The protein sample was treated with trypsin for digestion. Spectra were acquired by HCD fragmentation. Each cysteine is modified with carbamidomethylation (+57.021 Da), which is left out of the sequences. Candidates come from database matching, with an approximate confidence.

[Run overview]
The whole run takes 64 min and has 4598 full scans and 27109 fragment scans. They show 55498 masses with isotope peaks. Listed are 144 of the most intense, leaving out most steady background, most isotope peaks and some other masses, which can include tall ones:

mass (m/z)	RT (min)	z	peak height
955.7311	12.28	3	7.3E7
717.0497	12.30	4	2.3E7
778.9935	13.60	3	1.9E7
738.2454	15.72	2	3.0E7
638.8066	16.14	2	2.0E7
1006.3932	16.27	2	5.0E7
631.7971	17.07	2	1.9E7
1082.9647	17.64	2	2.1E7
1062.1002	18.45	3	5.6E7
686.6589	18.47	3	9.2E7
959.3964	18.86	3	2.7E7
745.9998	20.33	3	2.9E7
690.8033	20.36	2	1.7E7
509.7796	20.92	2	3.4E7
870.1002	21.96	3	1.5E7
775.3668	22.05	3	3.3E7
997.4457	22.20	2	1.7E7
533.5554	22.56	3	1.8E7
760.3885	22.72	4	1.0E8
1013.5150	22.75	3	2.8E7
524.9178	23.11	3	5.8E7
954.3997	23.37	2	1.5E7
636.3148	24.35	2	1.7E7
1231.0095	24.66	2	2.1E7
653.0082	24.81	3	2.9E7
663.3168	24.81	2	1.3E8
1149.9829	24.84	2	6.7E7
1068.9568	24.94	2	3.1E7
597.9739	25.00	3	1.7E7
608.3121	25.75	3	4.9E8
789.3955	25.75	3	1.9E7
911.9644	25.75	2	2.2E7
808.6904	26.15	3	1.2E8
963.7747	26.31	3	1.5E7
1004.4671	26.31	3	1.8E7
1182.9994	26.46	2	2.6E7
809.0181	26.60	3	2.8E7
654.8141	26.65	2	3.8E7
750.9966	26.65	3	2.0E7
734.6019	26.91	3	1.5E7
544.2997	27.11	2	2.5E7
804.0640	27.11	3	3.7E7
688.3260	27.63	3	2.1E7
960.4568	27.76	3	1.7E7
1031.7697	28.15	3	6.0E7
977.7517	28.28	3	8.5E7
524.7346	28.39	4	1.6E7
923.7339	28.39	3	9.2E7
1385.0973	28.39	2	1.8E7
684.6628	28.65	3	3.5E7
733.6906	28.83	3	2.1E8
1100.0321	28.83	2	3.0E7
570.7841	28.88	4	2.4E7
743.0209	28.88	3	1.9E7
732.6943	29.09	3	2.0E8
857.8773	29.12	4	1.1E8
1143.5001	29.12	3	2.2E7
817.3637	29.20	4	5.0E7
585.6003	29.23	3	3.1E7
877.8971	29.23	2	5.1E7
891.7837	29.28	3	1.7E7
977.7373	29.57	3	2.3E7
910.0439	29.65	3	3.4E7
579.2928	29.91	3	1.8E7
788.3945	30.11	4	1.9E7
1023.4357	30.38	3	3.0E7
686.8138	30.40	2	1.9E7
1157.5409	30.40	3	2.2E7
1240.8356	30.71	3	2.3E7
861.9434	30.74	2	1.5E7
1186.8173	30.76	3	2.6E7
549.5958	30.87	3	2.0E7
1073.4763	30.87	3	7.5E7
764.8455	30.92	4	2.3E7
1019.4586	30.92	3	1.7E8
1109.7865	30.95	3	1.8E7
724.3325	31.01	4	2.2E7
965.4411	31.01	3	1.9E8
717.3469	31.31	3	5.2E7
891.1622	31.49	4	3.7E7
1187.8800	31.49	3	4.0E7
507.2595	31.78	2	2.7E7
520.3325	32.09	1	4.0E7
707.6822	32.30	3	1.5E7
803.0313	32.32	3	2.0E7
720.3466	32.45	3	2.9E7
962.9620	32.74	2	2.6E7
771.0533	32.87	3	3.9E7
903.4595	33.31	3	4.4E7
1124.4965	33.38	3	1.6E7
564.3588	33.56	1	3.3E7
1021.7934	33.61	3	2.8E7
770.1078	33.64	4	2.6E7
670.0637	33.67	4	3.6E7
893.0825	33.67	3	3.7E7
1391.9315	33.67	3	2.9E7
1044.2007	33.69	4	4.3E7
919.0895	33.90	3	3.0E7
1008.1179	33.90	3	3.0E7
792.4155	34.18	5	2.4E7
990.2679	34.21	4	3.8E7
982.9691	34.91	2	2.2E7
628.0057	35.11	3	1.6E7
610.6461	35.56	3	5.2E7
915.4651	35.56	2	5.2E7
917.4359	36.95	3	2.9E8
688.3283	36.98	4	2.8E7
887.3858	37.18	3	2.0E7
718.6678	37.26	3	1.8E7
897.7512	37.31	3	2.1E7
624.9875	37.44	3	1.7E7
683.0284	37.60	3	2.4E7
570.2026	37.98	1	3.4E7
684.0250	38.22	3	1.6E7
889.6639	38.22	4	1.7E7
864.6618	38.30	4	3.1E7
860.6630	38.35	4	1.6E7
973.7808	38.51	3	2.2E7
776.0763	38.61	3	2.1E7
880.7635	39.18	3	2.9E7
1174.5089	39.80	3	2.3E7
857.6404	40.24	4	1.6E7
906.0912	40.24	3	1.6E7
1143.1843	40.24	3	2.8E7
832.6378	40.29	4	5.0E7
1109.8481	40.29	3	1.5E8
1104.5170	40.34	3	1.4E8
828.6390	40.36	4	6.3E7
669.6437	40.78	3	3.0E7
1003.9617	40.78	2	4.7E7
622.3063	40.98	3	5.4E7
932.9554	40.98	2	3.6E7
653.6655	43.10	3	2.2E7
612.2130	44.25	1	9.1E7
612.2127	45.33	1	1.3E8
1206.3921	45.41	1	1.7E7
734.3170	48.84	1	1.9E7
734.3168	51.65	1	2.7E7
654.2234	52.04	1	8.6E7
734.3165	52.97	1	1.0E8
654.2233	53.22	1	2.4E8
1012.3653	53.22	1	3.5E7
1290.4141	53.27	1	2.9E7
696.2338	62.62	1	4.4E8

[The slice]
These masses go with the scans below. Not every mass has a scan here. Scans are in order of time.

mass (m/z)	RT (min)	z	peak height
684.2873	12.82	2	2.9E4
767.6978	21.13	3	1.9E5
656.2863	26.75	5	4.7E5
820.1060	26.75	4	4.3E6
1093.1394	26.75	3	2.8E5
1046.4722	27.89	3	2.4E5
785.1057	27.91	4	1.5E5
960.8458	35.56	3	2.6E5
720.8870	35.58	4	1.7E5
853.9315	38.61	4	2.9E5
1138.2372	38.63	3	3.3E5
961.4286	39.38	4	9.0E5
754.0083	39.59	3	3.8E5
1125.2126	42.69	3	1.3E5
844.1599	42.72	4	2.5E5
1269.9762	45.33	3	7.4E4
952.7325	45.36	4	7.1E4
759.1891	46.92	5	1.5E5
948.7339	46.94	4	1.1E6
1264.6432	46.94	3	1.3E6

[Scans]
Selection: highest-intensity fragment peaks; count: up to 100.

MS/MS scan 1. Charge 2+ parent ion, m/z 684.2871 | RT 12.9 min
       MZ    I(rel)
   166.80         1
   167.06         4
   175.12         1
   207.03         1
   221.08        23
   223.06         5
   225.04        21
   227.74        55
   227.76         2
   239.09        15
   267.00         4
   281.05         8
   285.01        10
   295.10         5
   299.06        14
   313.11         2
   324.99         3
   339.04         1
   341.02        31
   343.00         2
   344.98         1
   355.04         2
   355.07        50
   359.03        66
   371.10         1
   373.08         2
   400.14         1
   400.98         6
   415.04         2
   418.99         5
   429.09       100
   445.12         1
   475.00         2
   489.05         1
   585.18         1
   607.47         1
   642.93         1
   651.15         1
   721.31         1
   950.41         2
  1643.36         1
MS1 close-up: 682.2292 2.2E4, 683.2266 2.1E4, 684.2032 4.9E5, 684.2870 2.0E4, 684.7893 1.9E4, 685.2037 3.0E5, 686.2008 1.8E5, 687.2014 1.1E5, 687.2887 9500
Assignment: SNSETQTENSDR [90%]
Annotated peaks: y1 at 175.12, b4-H2O at 400.14, y6 at 721.31, y8 at 950.41

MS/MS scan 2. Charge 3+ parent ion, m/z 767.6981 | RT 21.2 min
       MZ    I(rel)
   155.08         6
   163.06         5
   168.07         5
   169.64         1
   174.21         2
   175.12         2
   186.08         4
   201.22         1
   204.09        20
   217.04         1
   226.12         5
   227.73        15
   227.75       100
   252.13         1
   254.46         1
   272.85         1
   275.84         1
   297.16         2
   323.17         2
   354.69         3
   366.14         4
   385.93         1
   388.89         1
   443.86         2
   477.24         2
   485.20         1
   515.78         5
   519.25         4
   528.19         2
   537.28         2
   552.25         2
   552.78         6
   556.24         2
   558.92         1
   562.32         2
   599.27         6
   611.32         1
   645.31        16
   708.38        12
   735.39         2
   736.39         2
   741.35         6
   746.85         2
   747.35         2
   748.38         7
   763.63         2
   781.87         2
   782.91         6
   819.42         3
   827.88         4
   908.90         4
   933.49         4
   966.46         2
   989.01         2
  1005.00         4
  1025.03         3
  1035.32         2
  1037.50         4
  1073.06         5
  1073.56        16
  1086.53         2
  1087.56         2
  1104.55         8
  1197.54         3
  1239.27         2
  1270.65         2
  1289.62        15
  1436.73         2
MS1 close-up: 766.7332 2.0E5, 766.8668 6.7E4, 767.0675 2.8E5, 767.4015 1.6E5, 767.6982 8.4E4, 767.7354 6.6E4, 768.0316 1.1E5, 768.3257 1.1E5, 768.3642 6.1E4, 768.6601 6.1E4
Assignment: KGEQGGPSPQACPSTAGEATSGVK [90%]
Annotated peaks: b3-H2O at 297.16, b11++ at 519.25, y12++ at 552.78, y6 at 562.32, b12++ at 599.27, b8 at 741.35, y8 at 748.38, y9 at 819.42, b10 at 966.46, b11 at 1037.50, y12 at 1104.55, b12 at 1197.54

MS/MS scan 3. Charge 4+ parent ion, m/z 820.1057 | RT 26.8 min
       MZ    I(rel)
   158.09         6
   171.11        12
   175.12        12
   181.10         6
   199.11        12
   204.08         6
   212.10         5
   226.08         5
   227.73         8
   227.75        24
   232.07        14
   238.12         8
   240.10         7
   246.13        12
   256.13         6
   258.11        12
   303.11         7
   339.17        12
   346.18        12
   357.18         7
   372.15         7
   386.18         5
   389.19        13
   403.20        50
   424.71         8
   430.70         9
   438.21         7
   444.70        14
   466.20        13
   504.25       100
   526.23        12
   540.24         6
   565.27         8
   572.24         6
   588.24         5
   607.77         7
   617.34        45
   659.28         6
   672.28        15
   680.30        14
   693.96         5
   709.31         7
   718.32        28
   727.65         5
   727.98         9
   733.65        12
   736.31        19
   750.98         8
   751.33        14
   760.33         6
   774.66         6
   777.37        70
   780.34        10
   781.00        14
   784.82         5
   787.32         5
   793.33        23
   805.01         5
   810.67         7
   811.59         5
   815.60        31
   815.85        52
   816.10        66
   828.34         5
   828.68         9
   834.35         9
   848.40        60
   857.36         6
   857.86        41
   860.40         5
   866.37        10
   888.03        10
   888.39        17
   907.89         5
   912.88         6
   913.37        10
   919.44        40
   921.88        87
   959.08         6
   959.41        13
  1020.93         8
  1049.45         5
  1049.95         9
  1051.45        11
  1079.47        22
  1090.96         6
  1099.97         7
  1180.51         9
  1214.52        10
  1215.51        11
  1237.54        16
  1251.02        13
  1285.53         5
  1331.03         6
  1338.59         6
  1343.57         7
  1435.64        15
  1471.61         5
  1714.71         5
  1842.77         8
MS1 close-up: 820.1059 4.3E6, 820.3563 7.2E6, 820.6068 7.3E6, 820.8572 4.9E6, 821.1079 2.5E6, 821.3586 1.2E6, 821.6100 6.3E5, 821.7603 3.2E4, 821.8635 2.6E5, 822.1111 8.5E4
Assignment: AADAHVDAHYYEQNEQPTGTCAACITGGNR [99%]
Annotated peaks: y1-NH3 at 158.09, internal PT-CO at 171.11, y1 at 175.12, internal PT-H2O at 181.10, internal PT at 199.11, internal CA-CO at 204.08, internal CA at 232.07, internal PTG-H2O at 238.12, b3-H2O at 240.10, internal PTG at 256.13, b3 at 258.11, internal CAA at 303.11, y3 at 346.18, internal PTGT at 357.18, internal EQN at 372.15, y4-NH3 at 386.18, y7++ at 389.19, y4 at 403.20, y8++ at 424.71, a5 at 438.21, b9++ at 444.70, b5 at 466.20, y5 at 504.25, b10++ at 526.23, y10++ at 540.24, b6 at 565.27, b15+++ at 572.24, internal PTGTCA at 588.24, b11++ at 607.77, y6 at 617.34, b12++ at 672.28, b7 at 680.30, y14-H2O++ at 709.31, y14++ at 718.32, b20+++ at 733.65, b13++ at 736.31, b8 at 751.33, y7-NH3 at 760.33, y7 at 777.37, b14-NH3++ at 784.82, b14++ at 793.33, b22+++ at 810.67, parent-H2O++++ at 815.60, parent-NH3++++ at 815.85, parent-NH3++++ iso1 at 816.10, b23+++ at 834.35, y8 at 848.40, b15++ at 857.86, a9 at 860.40, b9 at 888.39, b16-H2O++ at 912.88, b16-NH3++ at 913.37, y9 at 919.44, b16++ at 921.88, b26+++ at 959.08, y18-NH3++ at 959.41, b18++ at 1020.93, b19++ at 1049.45, b19++ iso1 at 1049.95, b10 at 1051.45, y10 at 1079.47, b20-H2O++ at 1090.96, b20++ at 1099.97, b11 at 1214.52, b22++ at 1215.51, y12 at 1237.54, b23++ at 1251.02, b24++ at 1331.03, y13 at 1338.59, b12 at 1343.57, y14 at 1435.64, b13 at 1471.61, b15 at 1714.71, b16 at 1842.77

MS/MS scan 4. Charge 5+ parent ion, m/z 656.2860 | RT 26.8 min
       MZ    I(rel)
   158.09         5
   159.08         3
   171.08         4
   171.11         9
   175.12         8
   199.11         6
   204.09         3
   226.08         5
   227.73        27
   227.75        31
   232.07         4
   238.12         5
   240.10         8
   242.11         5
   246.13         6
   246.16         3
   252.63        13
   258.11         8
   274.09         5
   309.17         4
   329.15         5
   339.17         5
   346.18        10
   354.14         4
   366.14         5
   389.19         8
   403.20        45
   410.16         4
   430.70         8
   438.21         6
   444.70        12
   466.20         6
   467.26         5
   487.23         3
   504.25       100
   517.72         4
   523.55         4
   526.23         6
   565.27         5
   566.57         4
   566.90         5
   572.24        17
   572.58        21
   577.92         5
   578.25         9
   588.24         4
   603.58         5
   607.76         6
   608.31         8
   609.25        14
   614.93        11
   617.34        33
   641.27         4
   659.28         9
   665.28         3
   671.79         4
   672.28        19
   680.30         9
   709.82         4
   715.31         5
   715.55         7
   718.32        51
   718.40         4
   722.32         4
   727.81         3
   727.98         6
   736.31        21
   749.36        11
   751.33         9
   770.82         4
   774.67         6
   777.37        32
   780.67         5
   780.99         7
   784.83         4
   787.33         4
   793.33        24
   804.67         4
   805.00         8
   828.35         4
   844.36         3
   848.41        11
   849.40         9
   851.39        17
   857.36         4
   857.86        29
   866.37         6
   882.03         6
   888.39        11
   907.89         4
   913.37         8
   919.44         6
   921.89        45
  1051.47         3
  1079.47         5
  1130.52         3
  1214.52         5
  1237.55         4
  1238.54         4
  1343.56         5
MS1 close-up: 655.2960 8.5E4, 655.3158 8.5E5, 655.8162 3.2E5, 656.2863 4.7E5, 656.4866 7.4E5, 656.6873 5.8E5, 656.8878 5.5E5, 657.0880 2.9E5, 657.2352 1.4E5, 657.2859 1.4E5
The same neutral mass as scan 3, in a different charge state and at about the same time. Recurring here: that scan's y6, y7, y7++, y8, y9, y10, y12 and y14++.
Assignment: AADAHVDAHYYEQNEQPTGTCAACITGGNR [99%]
Annotated peaks: y1-NH3 at 158.09, internal TG at 159.08, internal PT-CO at 171.11, y1 at 175.12, internal PT at 199.11, internal CA at 232.07, b3-H2O at 240.10, y5++ at 252.63, b3 at 258.11, y6++ at 309.17, b4 at 329.15, y3 at 346.18, y7++ at 389.19, y4 at 403.20, a5 at 438.21, b9++ at 444.70, b5 at 466.20, y5-NH3 at 487.23, y5 at 504.25, b10++ at 526.23, b6 at 565.27, b15+++ at 572.24, b15+++ iso1 at 572.58, internal PTGTCA at 588.24, b11++ at 607.76, b16+++ at 614.93, y6 at 617.34, b12++ at 672.28, b7 at 680.30, y14++ at 718.32, b13++ at 736.31, b8 at 751.33, y7 at 777.37, b14-NH3++ at 784.83, b14++ at 793.33, y8 at 848.41, b15++ at 857.86, b9 at 888.39, b16-NH3++ at 913.37, y9 at 919.44, b16++ at 921.89, y10 at 1079.47, b11 at 1214.52, y12 at 1237.55, b12 at 1343.56

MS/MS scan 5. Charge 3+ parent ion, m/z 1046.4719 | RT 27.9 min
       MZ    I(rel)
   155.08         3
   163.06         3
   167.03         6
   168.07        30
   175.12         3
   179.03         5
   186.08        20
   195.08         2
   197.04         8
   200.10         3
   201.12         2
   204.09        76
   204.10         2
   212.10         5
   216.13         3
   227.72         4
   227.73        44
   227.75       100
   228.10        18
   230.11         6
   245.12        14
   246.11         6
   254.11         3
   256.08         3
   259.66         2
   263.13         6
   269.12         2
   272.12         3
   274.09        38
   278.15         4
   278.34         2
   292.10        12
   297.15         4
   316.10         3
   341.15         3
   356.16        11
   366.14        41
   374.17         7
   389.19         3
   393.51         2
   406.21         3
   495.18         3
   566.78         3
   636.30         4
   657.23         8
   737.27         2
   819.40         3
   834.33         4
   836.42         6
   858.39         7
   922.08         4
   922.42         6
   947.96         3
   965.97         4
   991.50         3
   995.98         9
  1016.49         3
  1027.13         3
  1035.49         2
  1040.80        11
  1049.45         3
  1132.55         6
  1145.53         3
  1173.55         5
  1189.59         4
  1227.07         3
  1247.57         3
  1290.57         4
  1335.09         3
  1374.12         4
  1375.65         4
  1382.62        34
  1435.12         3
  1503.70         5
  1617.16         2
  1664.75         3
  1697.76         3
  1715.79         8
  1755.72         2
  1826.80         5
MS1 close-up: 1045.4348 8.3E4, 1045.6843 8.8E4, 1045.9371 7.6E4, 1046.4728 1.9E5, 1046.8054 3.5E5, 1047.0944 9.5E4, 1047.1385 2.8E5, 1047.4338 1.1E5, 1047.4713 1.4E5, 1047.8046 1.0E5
Assignment: SGTQPSSCSSEVSKPDGAGEGPAQSLTEQMK [90%]
Annotated peaks: b3-H2O at 228.10, b3 at 246.11, internal PSS-H2O at 254.11, internal PSS at 272.12, y2 at 278.15, internal PAQ at 297.15, internal PDGA at 341.15, b4-H2O at 356.16, b4 at 374.17, y3-NH3 at 389.19, y3 at 406.21, y10++ at 566.78, y5 at 636.30, y7 at 836.42, y17++ at 858.39, y19++ at 965.97, parent-NH3+++ at 1040.80, y10 at 1132.55, y11 at 1189.59, y25++ at 1290.57, y27-NH3++ at 1374.12, y13 at 1375.65, y27++ at 1382.62, y15 at 1503.70, y17-H2O at 1697.76, y17 at 1715.79

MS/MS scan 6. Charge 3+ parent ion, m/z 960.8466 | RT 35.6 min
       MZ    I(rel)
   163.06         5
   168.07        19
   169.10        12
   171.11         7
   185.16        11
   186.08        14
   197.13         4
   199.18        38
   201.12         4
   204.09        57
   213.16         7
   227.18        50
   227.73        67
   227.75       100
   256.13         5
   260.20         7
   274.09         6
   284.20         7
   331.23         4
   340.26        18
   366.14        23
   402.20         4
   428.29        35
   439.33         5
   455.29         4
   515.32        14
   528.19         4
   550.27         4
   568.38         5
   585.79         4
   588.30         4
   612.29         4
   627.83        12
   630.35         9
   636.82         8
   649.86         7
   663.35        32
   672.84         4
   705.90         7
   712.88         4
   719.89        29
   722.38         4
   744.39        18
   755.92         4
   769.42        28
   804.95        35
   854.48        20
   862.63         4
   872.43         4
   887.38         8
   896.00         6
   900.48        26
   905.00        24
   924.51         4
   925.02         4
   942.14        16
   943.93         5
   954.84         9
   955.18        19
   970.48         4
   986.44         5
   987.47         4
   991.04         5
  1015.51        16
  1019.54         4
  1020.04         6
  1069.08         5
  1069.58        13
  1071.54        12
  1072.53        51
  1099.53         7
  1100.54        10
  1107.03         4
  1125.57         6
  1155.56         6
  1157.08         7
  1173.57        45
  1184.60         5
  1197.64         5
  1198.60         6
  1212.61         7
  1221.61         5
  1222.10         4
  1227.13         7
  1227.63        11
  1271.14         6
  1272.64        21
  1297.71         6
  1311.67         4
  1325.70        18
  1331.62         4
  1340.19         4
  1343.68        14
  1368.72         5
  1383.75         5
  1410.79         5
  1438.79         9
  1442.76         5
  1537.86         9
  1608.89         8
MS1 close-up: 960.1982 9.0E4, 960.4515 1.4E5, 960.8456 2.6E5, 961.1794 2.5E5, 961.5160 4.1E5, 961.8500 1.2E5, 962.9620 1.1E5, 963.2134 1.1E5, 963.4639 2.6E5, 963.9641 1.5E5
Assignment: LIIVEGCQRQGAIVAVTGDGVNDSPALK [99%]
Annotated peaks: internal PA at 169.10, internal VA at 171.11, internal IV-CO at 185.16, a2 at 199.18, internal VT at 201.12, internal IV at 213.16, b2 at 227.18, internal SPA at 256.13, y2 at 260.20, internal AIV at 284.20, y3 at 331.23, b3 at 340.26, y4 at 428.29, b4 at 439.33, internal IIVE at 455.29, y5 at 515.32, b5 at 568.38, b11++ at 627.83, y6 at 630.35, y13++ at 636.82, b12++ at 663.35, b13++ at 719.89, y7 at 744.39, b14++ at 769.42, b15++ at 804.95, b16++ at 854.48, b17-H2O++ at 896.00, y9 at 900.48, b17++ at 905.00, b18-H2O++ at 924.51, parent-H2O+++ at 954.84, parent-H2O+++ iso1 at 955.18, b19++ at 991.04, y10 at 1015.51, b20++ at 1019.54, b20++ iso1 at 1020.04, b21++ at 1069.08, b9 at 1069.58, y11 at 1072.53, y12-H2O at 1155.56, y23++ at 1157.08, y12 at 1173.57, b10 at 1197.64, y24-H2O++ at 1212.61, y24++ at 1221.61, b24++ at 1227.13, b24++ iso1 at 1227.63, y25++ at 1271.14, y13 at 1272.64, b12 at 1325.70, y14 at 1343.68, a13 at 1410.79, b13 at 1438.79, y15 at 1442.76, b14 at 1537.86, b15 at 1608.89

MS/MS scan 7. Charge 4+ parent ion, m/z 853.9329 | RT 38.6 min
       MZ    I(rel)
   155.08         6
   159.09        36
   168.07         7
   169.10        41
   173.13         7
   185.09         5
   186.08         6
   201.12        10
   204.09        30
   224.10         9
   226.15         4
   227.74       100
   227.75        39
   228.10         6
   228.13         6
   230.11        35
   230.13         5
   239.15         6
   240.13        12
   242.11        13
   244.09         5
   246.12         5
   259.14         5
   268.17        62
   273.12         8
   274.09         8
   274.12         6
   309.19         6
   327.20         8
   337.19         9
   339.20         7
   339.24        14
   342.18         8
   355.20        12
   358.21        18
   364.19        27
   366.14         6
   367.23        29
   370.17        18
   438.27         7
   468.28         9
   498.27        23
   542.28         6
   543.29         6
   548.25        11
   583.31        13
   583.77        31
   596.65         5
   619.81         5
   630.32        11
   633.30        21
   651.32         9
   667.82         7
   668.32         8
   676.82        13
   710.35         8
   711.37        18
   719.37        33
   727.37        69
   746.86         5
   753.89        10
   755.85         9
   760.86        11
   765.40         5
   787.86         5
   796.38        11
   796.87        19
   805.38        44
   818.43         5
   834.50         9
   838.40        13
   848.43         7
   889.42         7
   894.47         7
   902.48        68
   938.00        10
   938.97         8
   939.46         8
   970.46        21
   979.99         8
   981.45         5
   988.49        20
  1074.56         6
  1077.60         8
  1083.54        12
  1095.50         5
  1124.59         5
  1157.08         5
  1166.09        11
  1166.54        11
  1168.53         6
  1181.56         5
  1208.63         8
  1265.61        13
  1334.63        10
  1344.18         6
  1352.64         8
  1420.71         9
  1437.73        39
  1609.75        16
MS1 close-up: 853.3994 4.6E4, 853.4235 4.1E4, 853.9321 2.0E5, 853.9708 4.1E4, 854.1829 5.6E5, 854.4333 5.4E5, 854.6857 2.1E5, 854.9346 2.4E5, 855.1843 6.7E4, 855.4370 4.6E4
Assignment: INNAHTIGCNAVSWAPAVVPGSLIDQPSGQKPN [99%]
Annotated peaks: internal PG at 155.08, imm W at 159.09, internal AP at 169.10, internal SL-CO at 173.13, internal PS at 185.09, internal SL at 201.12, internal PGS-H2O at 224.10, internal KP at 226.15, b2 at 228.13, y2 at 230.11, internal APA at 240.13, internal PGS at 242.11, internal DQ at 244.09, internal SW-CO at 246.12, internal PAV at 268.17, internal SGQ at 273.12, internal SW at 274.12, internal APAV at 339.20, b3 at 342.18, internal PGSL at 355.20, y3 at 358.21, y7++ at 364.19, internal PAVV at 367.23, internal QPSG at 370.17, internal PGSLI at 468.28, internal PSGQK at 498.27, y10++ at 542.28, y5 at 543.29, b10++ at 548.25, internal PGSLID at 583.31, b11++ at 583.77, y6 at 630.32, b12++ at 633.30, b6 at 651.32, b13-H2O++ at 667.82, b13-H2O++ iso1 at 668.32, b13++ at 676.82, y7-NH3 at 710.35, y14++ at 719.37, y7 at 727.37, b14-H2O++ at 760.86, b15-H2O++ at 796.38, b15-NH3++ at 796.87, b15++ at 805.38, y16++ at 818.43, y8-NH3 at 838.40, b17++ at 889.42, y18++ at 902.48, y19++ at 938.00, b18++ at 938.97, y9 at 970.46, b19-NH3++ at 979.99, b9 at 981.45, b19++ at 988.49, y21++ at 1074.56, y10 at 1083.54, b10 at 1095.50, b23-NH3++ at 1157.08, b11 at 1166.54, b12 at 1265.61, b13-H2O at 1334.63, b13 at 1352.64, y14-NH3 at 1420.71, y14 at 1437.73, b15 at 1609.75

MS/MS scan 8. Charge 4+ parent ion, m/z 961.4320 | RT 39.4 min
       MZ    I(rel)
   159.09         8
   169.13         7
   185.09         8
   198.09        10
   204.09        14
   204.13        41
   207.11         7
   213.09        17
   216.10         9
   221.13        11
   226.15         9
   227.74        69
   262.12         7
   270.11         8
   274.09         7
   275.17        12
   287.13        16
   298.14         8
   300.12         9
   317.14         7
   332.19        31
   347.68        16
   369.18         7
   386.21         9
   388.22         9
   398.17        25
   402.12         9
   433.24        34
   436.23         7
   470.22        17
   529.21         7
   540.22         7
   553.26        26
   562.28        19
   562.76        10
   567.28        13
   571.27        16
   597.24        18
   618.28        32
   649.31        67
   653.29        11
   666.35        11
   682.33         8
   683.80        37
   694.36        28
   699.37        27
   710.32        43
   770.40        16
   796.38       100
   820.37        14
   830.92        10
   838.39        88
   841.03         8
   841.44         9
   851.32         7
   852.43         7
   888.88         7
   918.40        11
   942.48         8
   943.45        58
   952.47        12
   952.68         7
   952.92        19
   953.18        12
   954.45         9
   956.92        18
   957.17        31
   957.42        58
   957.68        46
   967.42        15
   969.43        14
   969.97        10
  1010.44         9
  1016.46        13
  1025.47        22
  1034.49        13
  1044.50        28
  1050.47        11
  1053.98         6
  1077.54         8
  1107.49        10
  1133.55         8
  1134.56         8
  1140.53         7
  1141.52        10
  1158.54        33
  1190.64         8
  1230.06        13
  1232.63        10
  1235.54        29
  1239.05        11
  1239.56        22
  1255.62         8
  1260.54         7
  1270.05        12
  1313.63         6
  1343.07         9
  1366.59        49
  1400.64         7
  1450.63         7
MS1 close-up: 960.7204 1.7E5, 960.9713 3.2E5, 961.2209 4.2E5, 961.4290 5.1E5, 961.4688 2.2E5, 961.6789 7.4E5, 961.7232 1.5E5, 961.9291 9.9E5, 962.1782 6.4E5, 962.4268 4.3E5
Assignment: no confident match

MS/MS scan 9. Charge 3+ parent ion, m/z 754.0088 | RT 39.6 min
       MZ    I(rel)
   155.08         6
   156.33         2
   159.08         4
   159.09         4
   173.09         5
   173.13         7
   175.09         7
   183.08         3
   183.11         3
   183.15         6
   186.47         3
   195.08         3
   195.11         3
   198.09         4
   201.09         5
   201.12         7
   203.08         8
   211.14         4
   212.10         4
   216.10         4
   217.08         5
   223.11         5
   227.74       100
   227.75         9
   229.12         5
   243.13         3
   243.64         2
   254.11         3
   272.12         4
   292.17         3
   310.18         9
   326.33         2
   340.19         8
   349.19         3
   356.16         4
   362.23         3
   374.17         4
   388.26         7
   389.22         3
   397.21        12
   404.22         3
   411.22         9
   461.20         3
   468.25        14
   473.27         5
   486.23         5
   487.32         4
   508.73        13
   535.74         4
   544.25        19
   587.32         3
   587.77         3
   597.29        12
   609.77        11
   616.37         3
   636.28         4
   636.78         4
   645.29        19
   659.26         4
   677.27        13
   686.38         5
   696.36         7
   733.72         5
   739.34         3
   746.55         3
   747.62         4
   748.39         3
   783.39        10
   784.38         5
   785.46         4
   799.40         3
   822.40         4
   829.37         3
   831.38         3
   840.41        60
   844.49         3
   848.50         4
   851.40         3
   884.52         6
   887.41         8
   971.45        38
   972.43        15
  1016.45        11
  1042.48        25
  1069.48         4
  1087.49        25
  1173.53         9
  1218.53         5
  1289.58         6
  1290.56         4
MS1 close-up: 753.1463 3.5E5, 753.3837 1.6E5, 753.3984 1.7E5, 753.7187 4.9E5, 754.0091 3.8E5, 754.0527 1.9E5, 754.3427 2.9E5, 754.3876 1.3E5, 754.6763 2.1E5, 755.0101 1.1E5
Assignment: ASSQSTDPLEAMAMGSVEASYK [99%]
Annotated peaks: b2 at 159.08, internal AM-CO at 175.09, internal PL-CO at 183.15, internal SQ-H2O at 198.09, internal VE-CO at 201.12, internal AM at 203.08, internal PL at 211.14, internal SQ at 216.10, internal TD at 217.08, internal VE at 229.12, internal LE at 243.13, y2-H2O at 292.17, y2 at 310.18, internal PLE at 340.19, b4-H2O at 356.16, b4 at 374.17, y3 at 397.21, internal PLEA at 411.22, b5 at 461.20, y4 at 468.25, y9++ at 486.23, y5 at 597.29, b7-H2O at 659.26, b7 at 677.27, y6 at 696.36, y7 at 783.39, y8-H2O at 822.40, y8 at 840.41, b9 at 887.41, y9 at 971.45, b10 at 1016.45, y10 at 1042.48, b11-H2O at 1069.48, b11 at 1087.49, y11 at 1173.53, b12 at 1218.53
Likely interfering peptide: EAALTSEEVGADLEQVEVLQK, 3+, precursor 753.38. Ions: b2 at 201.09, b3 at 272.12, y3 at 388.26, y4 at 487.32, y5 at 616.37

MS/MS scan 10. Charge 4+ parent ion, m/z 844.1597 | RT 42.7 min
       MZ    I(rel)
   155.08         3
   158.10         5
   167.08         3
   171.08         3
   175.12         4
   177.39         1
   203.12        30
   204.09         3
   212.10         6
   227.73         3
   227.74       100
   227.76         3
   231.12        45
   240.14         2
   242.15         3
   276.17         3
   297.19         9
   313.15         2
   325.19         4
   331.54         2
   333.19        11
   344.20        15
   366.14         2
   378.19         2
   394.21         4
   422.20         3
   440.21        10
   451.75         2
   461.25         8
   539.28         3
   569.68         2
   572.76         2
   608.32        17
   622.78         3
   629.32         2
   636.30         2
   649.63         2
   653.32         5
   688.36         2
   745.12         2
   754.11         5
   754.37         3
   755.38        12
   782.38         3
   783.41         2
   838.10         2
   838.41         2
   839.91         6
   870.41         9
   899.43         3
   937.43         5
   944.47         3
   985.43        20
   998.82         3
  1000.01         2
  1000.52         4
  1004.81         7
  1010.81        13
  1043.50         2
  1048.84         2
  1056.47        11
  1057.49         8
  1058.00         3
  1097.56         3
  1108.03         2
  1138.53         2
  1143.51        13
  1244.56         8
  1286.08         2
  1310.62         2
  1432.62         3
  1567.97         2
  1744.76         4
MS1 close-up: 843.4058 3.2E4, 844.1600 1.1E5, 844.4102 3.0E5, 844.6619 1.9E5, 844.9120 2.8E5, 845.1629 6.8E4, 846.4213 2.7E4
Assignment: MVIPGGIDVNTYLQKPSQGMTSADDFFQGTR [99%]
Annotated peaks: internal PG at 155.08, y1 at 175.12, a2 at 203.12, internal PGG at 212.10, b2 at 231.12, internal LQ at 242.15, y2 at 276.17, internal PSQ at 313.15, internal IPGG at 325.19, y3 at 333.19, b3 at 344.20, y6++ at 378.19, internal PGGID at 440.21, y4 at 461.25, internal PGGIDV at 539.28, y5 at 608.32, y11++ at 622.78, y6 at 755.38, b8 at 783.41, parent-NH3++++ at 839.91, y7 at 870.41, y8 at 985.43, b19++ at 1000.01, b19++ iso1 at 1000.52, y28+++ at 1010.81, y9 at 1056.47, b11 at 1097.56, y10 at 1143.51, y11 at 1244.56, y13 at 1432.62, y16 at 1744.76

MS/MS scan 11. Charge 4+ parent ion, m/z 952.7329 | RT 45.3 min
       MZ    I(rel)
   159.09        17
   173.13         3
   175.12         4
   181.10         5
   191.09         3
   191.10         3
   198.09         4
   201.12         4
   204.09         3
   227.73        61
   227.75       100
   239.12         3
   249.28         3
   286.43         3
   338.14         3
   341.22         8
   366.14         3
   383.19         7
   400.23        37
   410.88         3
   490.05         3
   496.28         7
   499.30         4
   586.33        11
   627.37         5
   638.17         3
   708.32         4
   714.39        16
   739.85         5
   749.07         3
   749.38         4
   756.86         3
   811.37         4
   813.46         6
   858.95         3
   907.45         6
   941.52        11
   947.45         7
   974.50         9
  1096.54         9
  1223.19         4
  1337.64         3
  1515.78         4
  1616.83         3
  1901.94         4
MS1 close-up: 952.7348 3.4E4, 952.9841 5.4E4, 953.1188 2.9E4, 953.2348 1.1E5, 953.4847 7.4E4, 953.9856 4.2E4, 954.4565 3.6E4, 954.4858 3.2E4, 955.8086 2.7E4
Assignment: EALSIIGDINTTTVSTPM[+15.9949]PPPVDDSWLQVQSVPAGR [90%]
Annotated peaks: imm W at 159.09, y1 at 175.12, internal LQV at 341.22, b4-H2O at 383.19, y4 at 400.23, b5-H2O at 496.28, y5 at 499.30, y6 at 586.33, b6 at 627.37, y7 at 714.39, y8 at 813.46, y9 at 941.52, y18++ at 974.50, y20++ at 1096.54, b15 at 1515.78, b16 at 1616.83

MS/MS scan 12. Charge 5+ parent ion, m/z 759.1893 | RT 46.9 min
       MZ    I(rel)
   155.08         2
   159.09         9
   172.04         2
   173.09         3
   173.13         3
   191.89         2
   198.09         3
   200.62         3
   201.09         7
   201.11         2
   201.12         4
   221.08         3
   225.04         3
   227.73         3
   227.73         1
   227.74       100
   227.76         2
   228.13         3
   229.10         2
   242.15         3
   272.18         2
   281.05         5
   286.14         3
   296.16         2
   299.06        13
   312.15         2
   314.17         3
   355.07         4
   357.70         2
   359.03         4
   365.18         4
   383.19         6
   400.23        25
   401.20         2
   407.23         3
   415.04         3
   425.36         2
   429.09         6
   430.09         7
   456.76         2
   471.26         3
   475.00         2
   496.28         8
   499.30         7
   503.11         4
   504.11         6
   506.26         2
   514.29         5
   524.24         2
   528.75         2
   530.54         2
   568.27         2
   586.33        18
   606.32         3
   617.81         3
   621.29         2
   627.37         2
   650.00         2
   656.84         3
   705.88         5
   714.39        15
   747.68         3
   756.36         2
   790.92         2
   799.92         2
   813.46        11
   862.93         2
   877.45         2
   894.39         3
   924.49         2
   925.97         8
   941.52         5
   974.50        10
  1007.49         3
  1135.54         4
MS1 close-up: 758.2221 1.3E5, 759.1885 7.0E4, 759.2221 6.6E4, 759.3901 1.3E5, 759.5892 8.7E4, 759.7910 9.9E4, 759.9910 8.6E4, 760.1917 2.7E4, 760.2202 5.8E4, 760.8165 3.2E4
Against scan 11, this peptide measures about 15.99 Da lighter. Shared peaks include that scan's b6, y4, y5, y6, y7, y8, y9 and y18++.
Assignment: EALSIIGDINTTTVSTPMPPPVDDSWLQVQSVPAGR [90%]
Annotated peaks: imm W at 159.09, a2 at 173.09, y4++ at 200.62, b2 at 201.09, internal IGD at 286.14, b3-H2O at 296.16, internal PVD at 312.15, b3 at 314.17, y7++ at 357.70, b4-H2O at 383.19, y4 at 400.23, b4 at 401.20, y8++ at 407.23, y9++ at 471.26, b5-H2O at 496.28, y5 at 499.30, internal PPPVD at 506.26, b5 at 514.29, y6 at 586.33, internal PPPVDD at 621.29, b6 at 627.37, y7 at 714.39, y8 at 813.46, y16++ at 877.45, y9-NH3 at 924.49, y17++ at 925.97, y9 at 941.52, y18++ at 974.50

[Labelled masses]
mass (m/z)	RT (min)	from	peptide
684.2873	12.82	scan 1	SNSETQTENSDR
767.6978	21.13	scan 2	KGEQGGPSPQACPSTAGEATSGVK
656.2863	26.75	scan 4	AADAHVDAHYYEQNEQPTGTCAACITGGNR
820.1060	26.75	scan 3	AADAHVDAHYYEQNEQPTGTCAACITGGNR
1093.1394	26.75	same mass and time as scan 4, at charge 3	AADAHVDAHYYEQNEQPTGTCAACITGGNR
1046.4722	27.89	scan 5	SGTQPSSCSSEVSKPDGAGEGPAQSLTEQMK
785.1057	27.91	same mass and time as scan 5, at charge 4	SGTQPSSCSSEVSKPDGAGEGPAQSLTEQMK
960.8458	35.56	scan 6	LIIVEGCQRQGAIVAVTGDGVNDSPALK
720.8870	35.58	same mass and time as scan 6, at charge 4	LIIVEGCQRQGAIVAVTGDGVNDSPALK
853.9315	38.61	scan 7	INNAHTIGCNAVSWAPAVVPGSLIDQPSGQKPN
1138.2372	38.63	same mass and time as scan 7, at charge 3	INNAHTIGCNAVSWAPAVVPGSLIDQPSGQKPN
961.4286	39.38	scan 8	unlabelled
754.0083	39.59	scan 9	ASSQSTDPLEAMAMGSVEASYK
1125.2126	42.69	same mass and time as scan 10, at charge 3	MVIPGGIDVNTYLQKPSQGMTSADDFFQGTR
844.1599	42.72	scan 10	MVIPGGIDVNTYLQKPSQGMTSADDFFQGTR
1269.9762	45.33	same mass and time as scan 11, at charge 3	EALSIIGDINTTTVSTPM[+15.9949]PPPVDDSWLQVQSVPAGR
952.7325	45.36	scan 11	EALSIIGDINTTTVSTPM[+15.9949]PPPVDDSWLQVQSVPAGR
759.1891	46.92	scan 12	EALSIIGDINTTTVSTPMPPPVDDSWLQVQSVPAGR
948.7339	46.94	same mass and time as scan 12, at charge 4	EALSIIGDINTTTVSTPMPPPVDDSWLQVQSVPAGR
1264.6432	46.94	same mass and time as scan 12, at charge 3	EALSIIGDINTTTVSTPMPPPVDDSWLQVQSVPAGR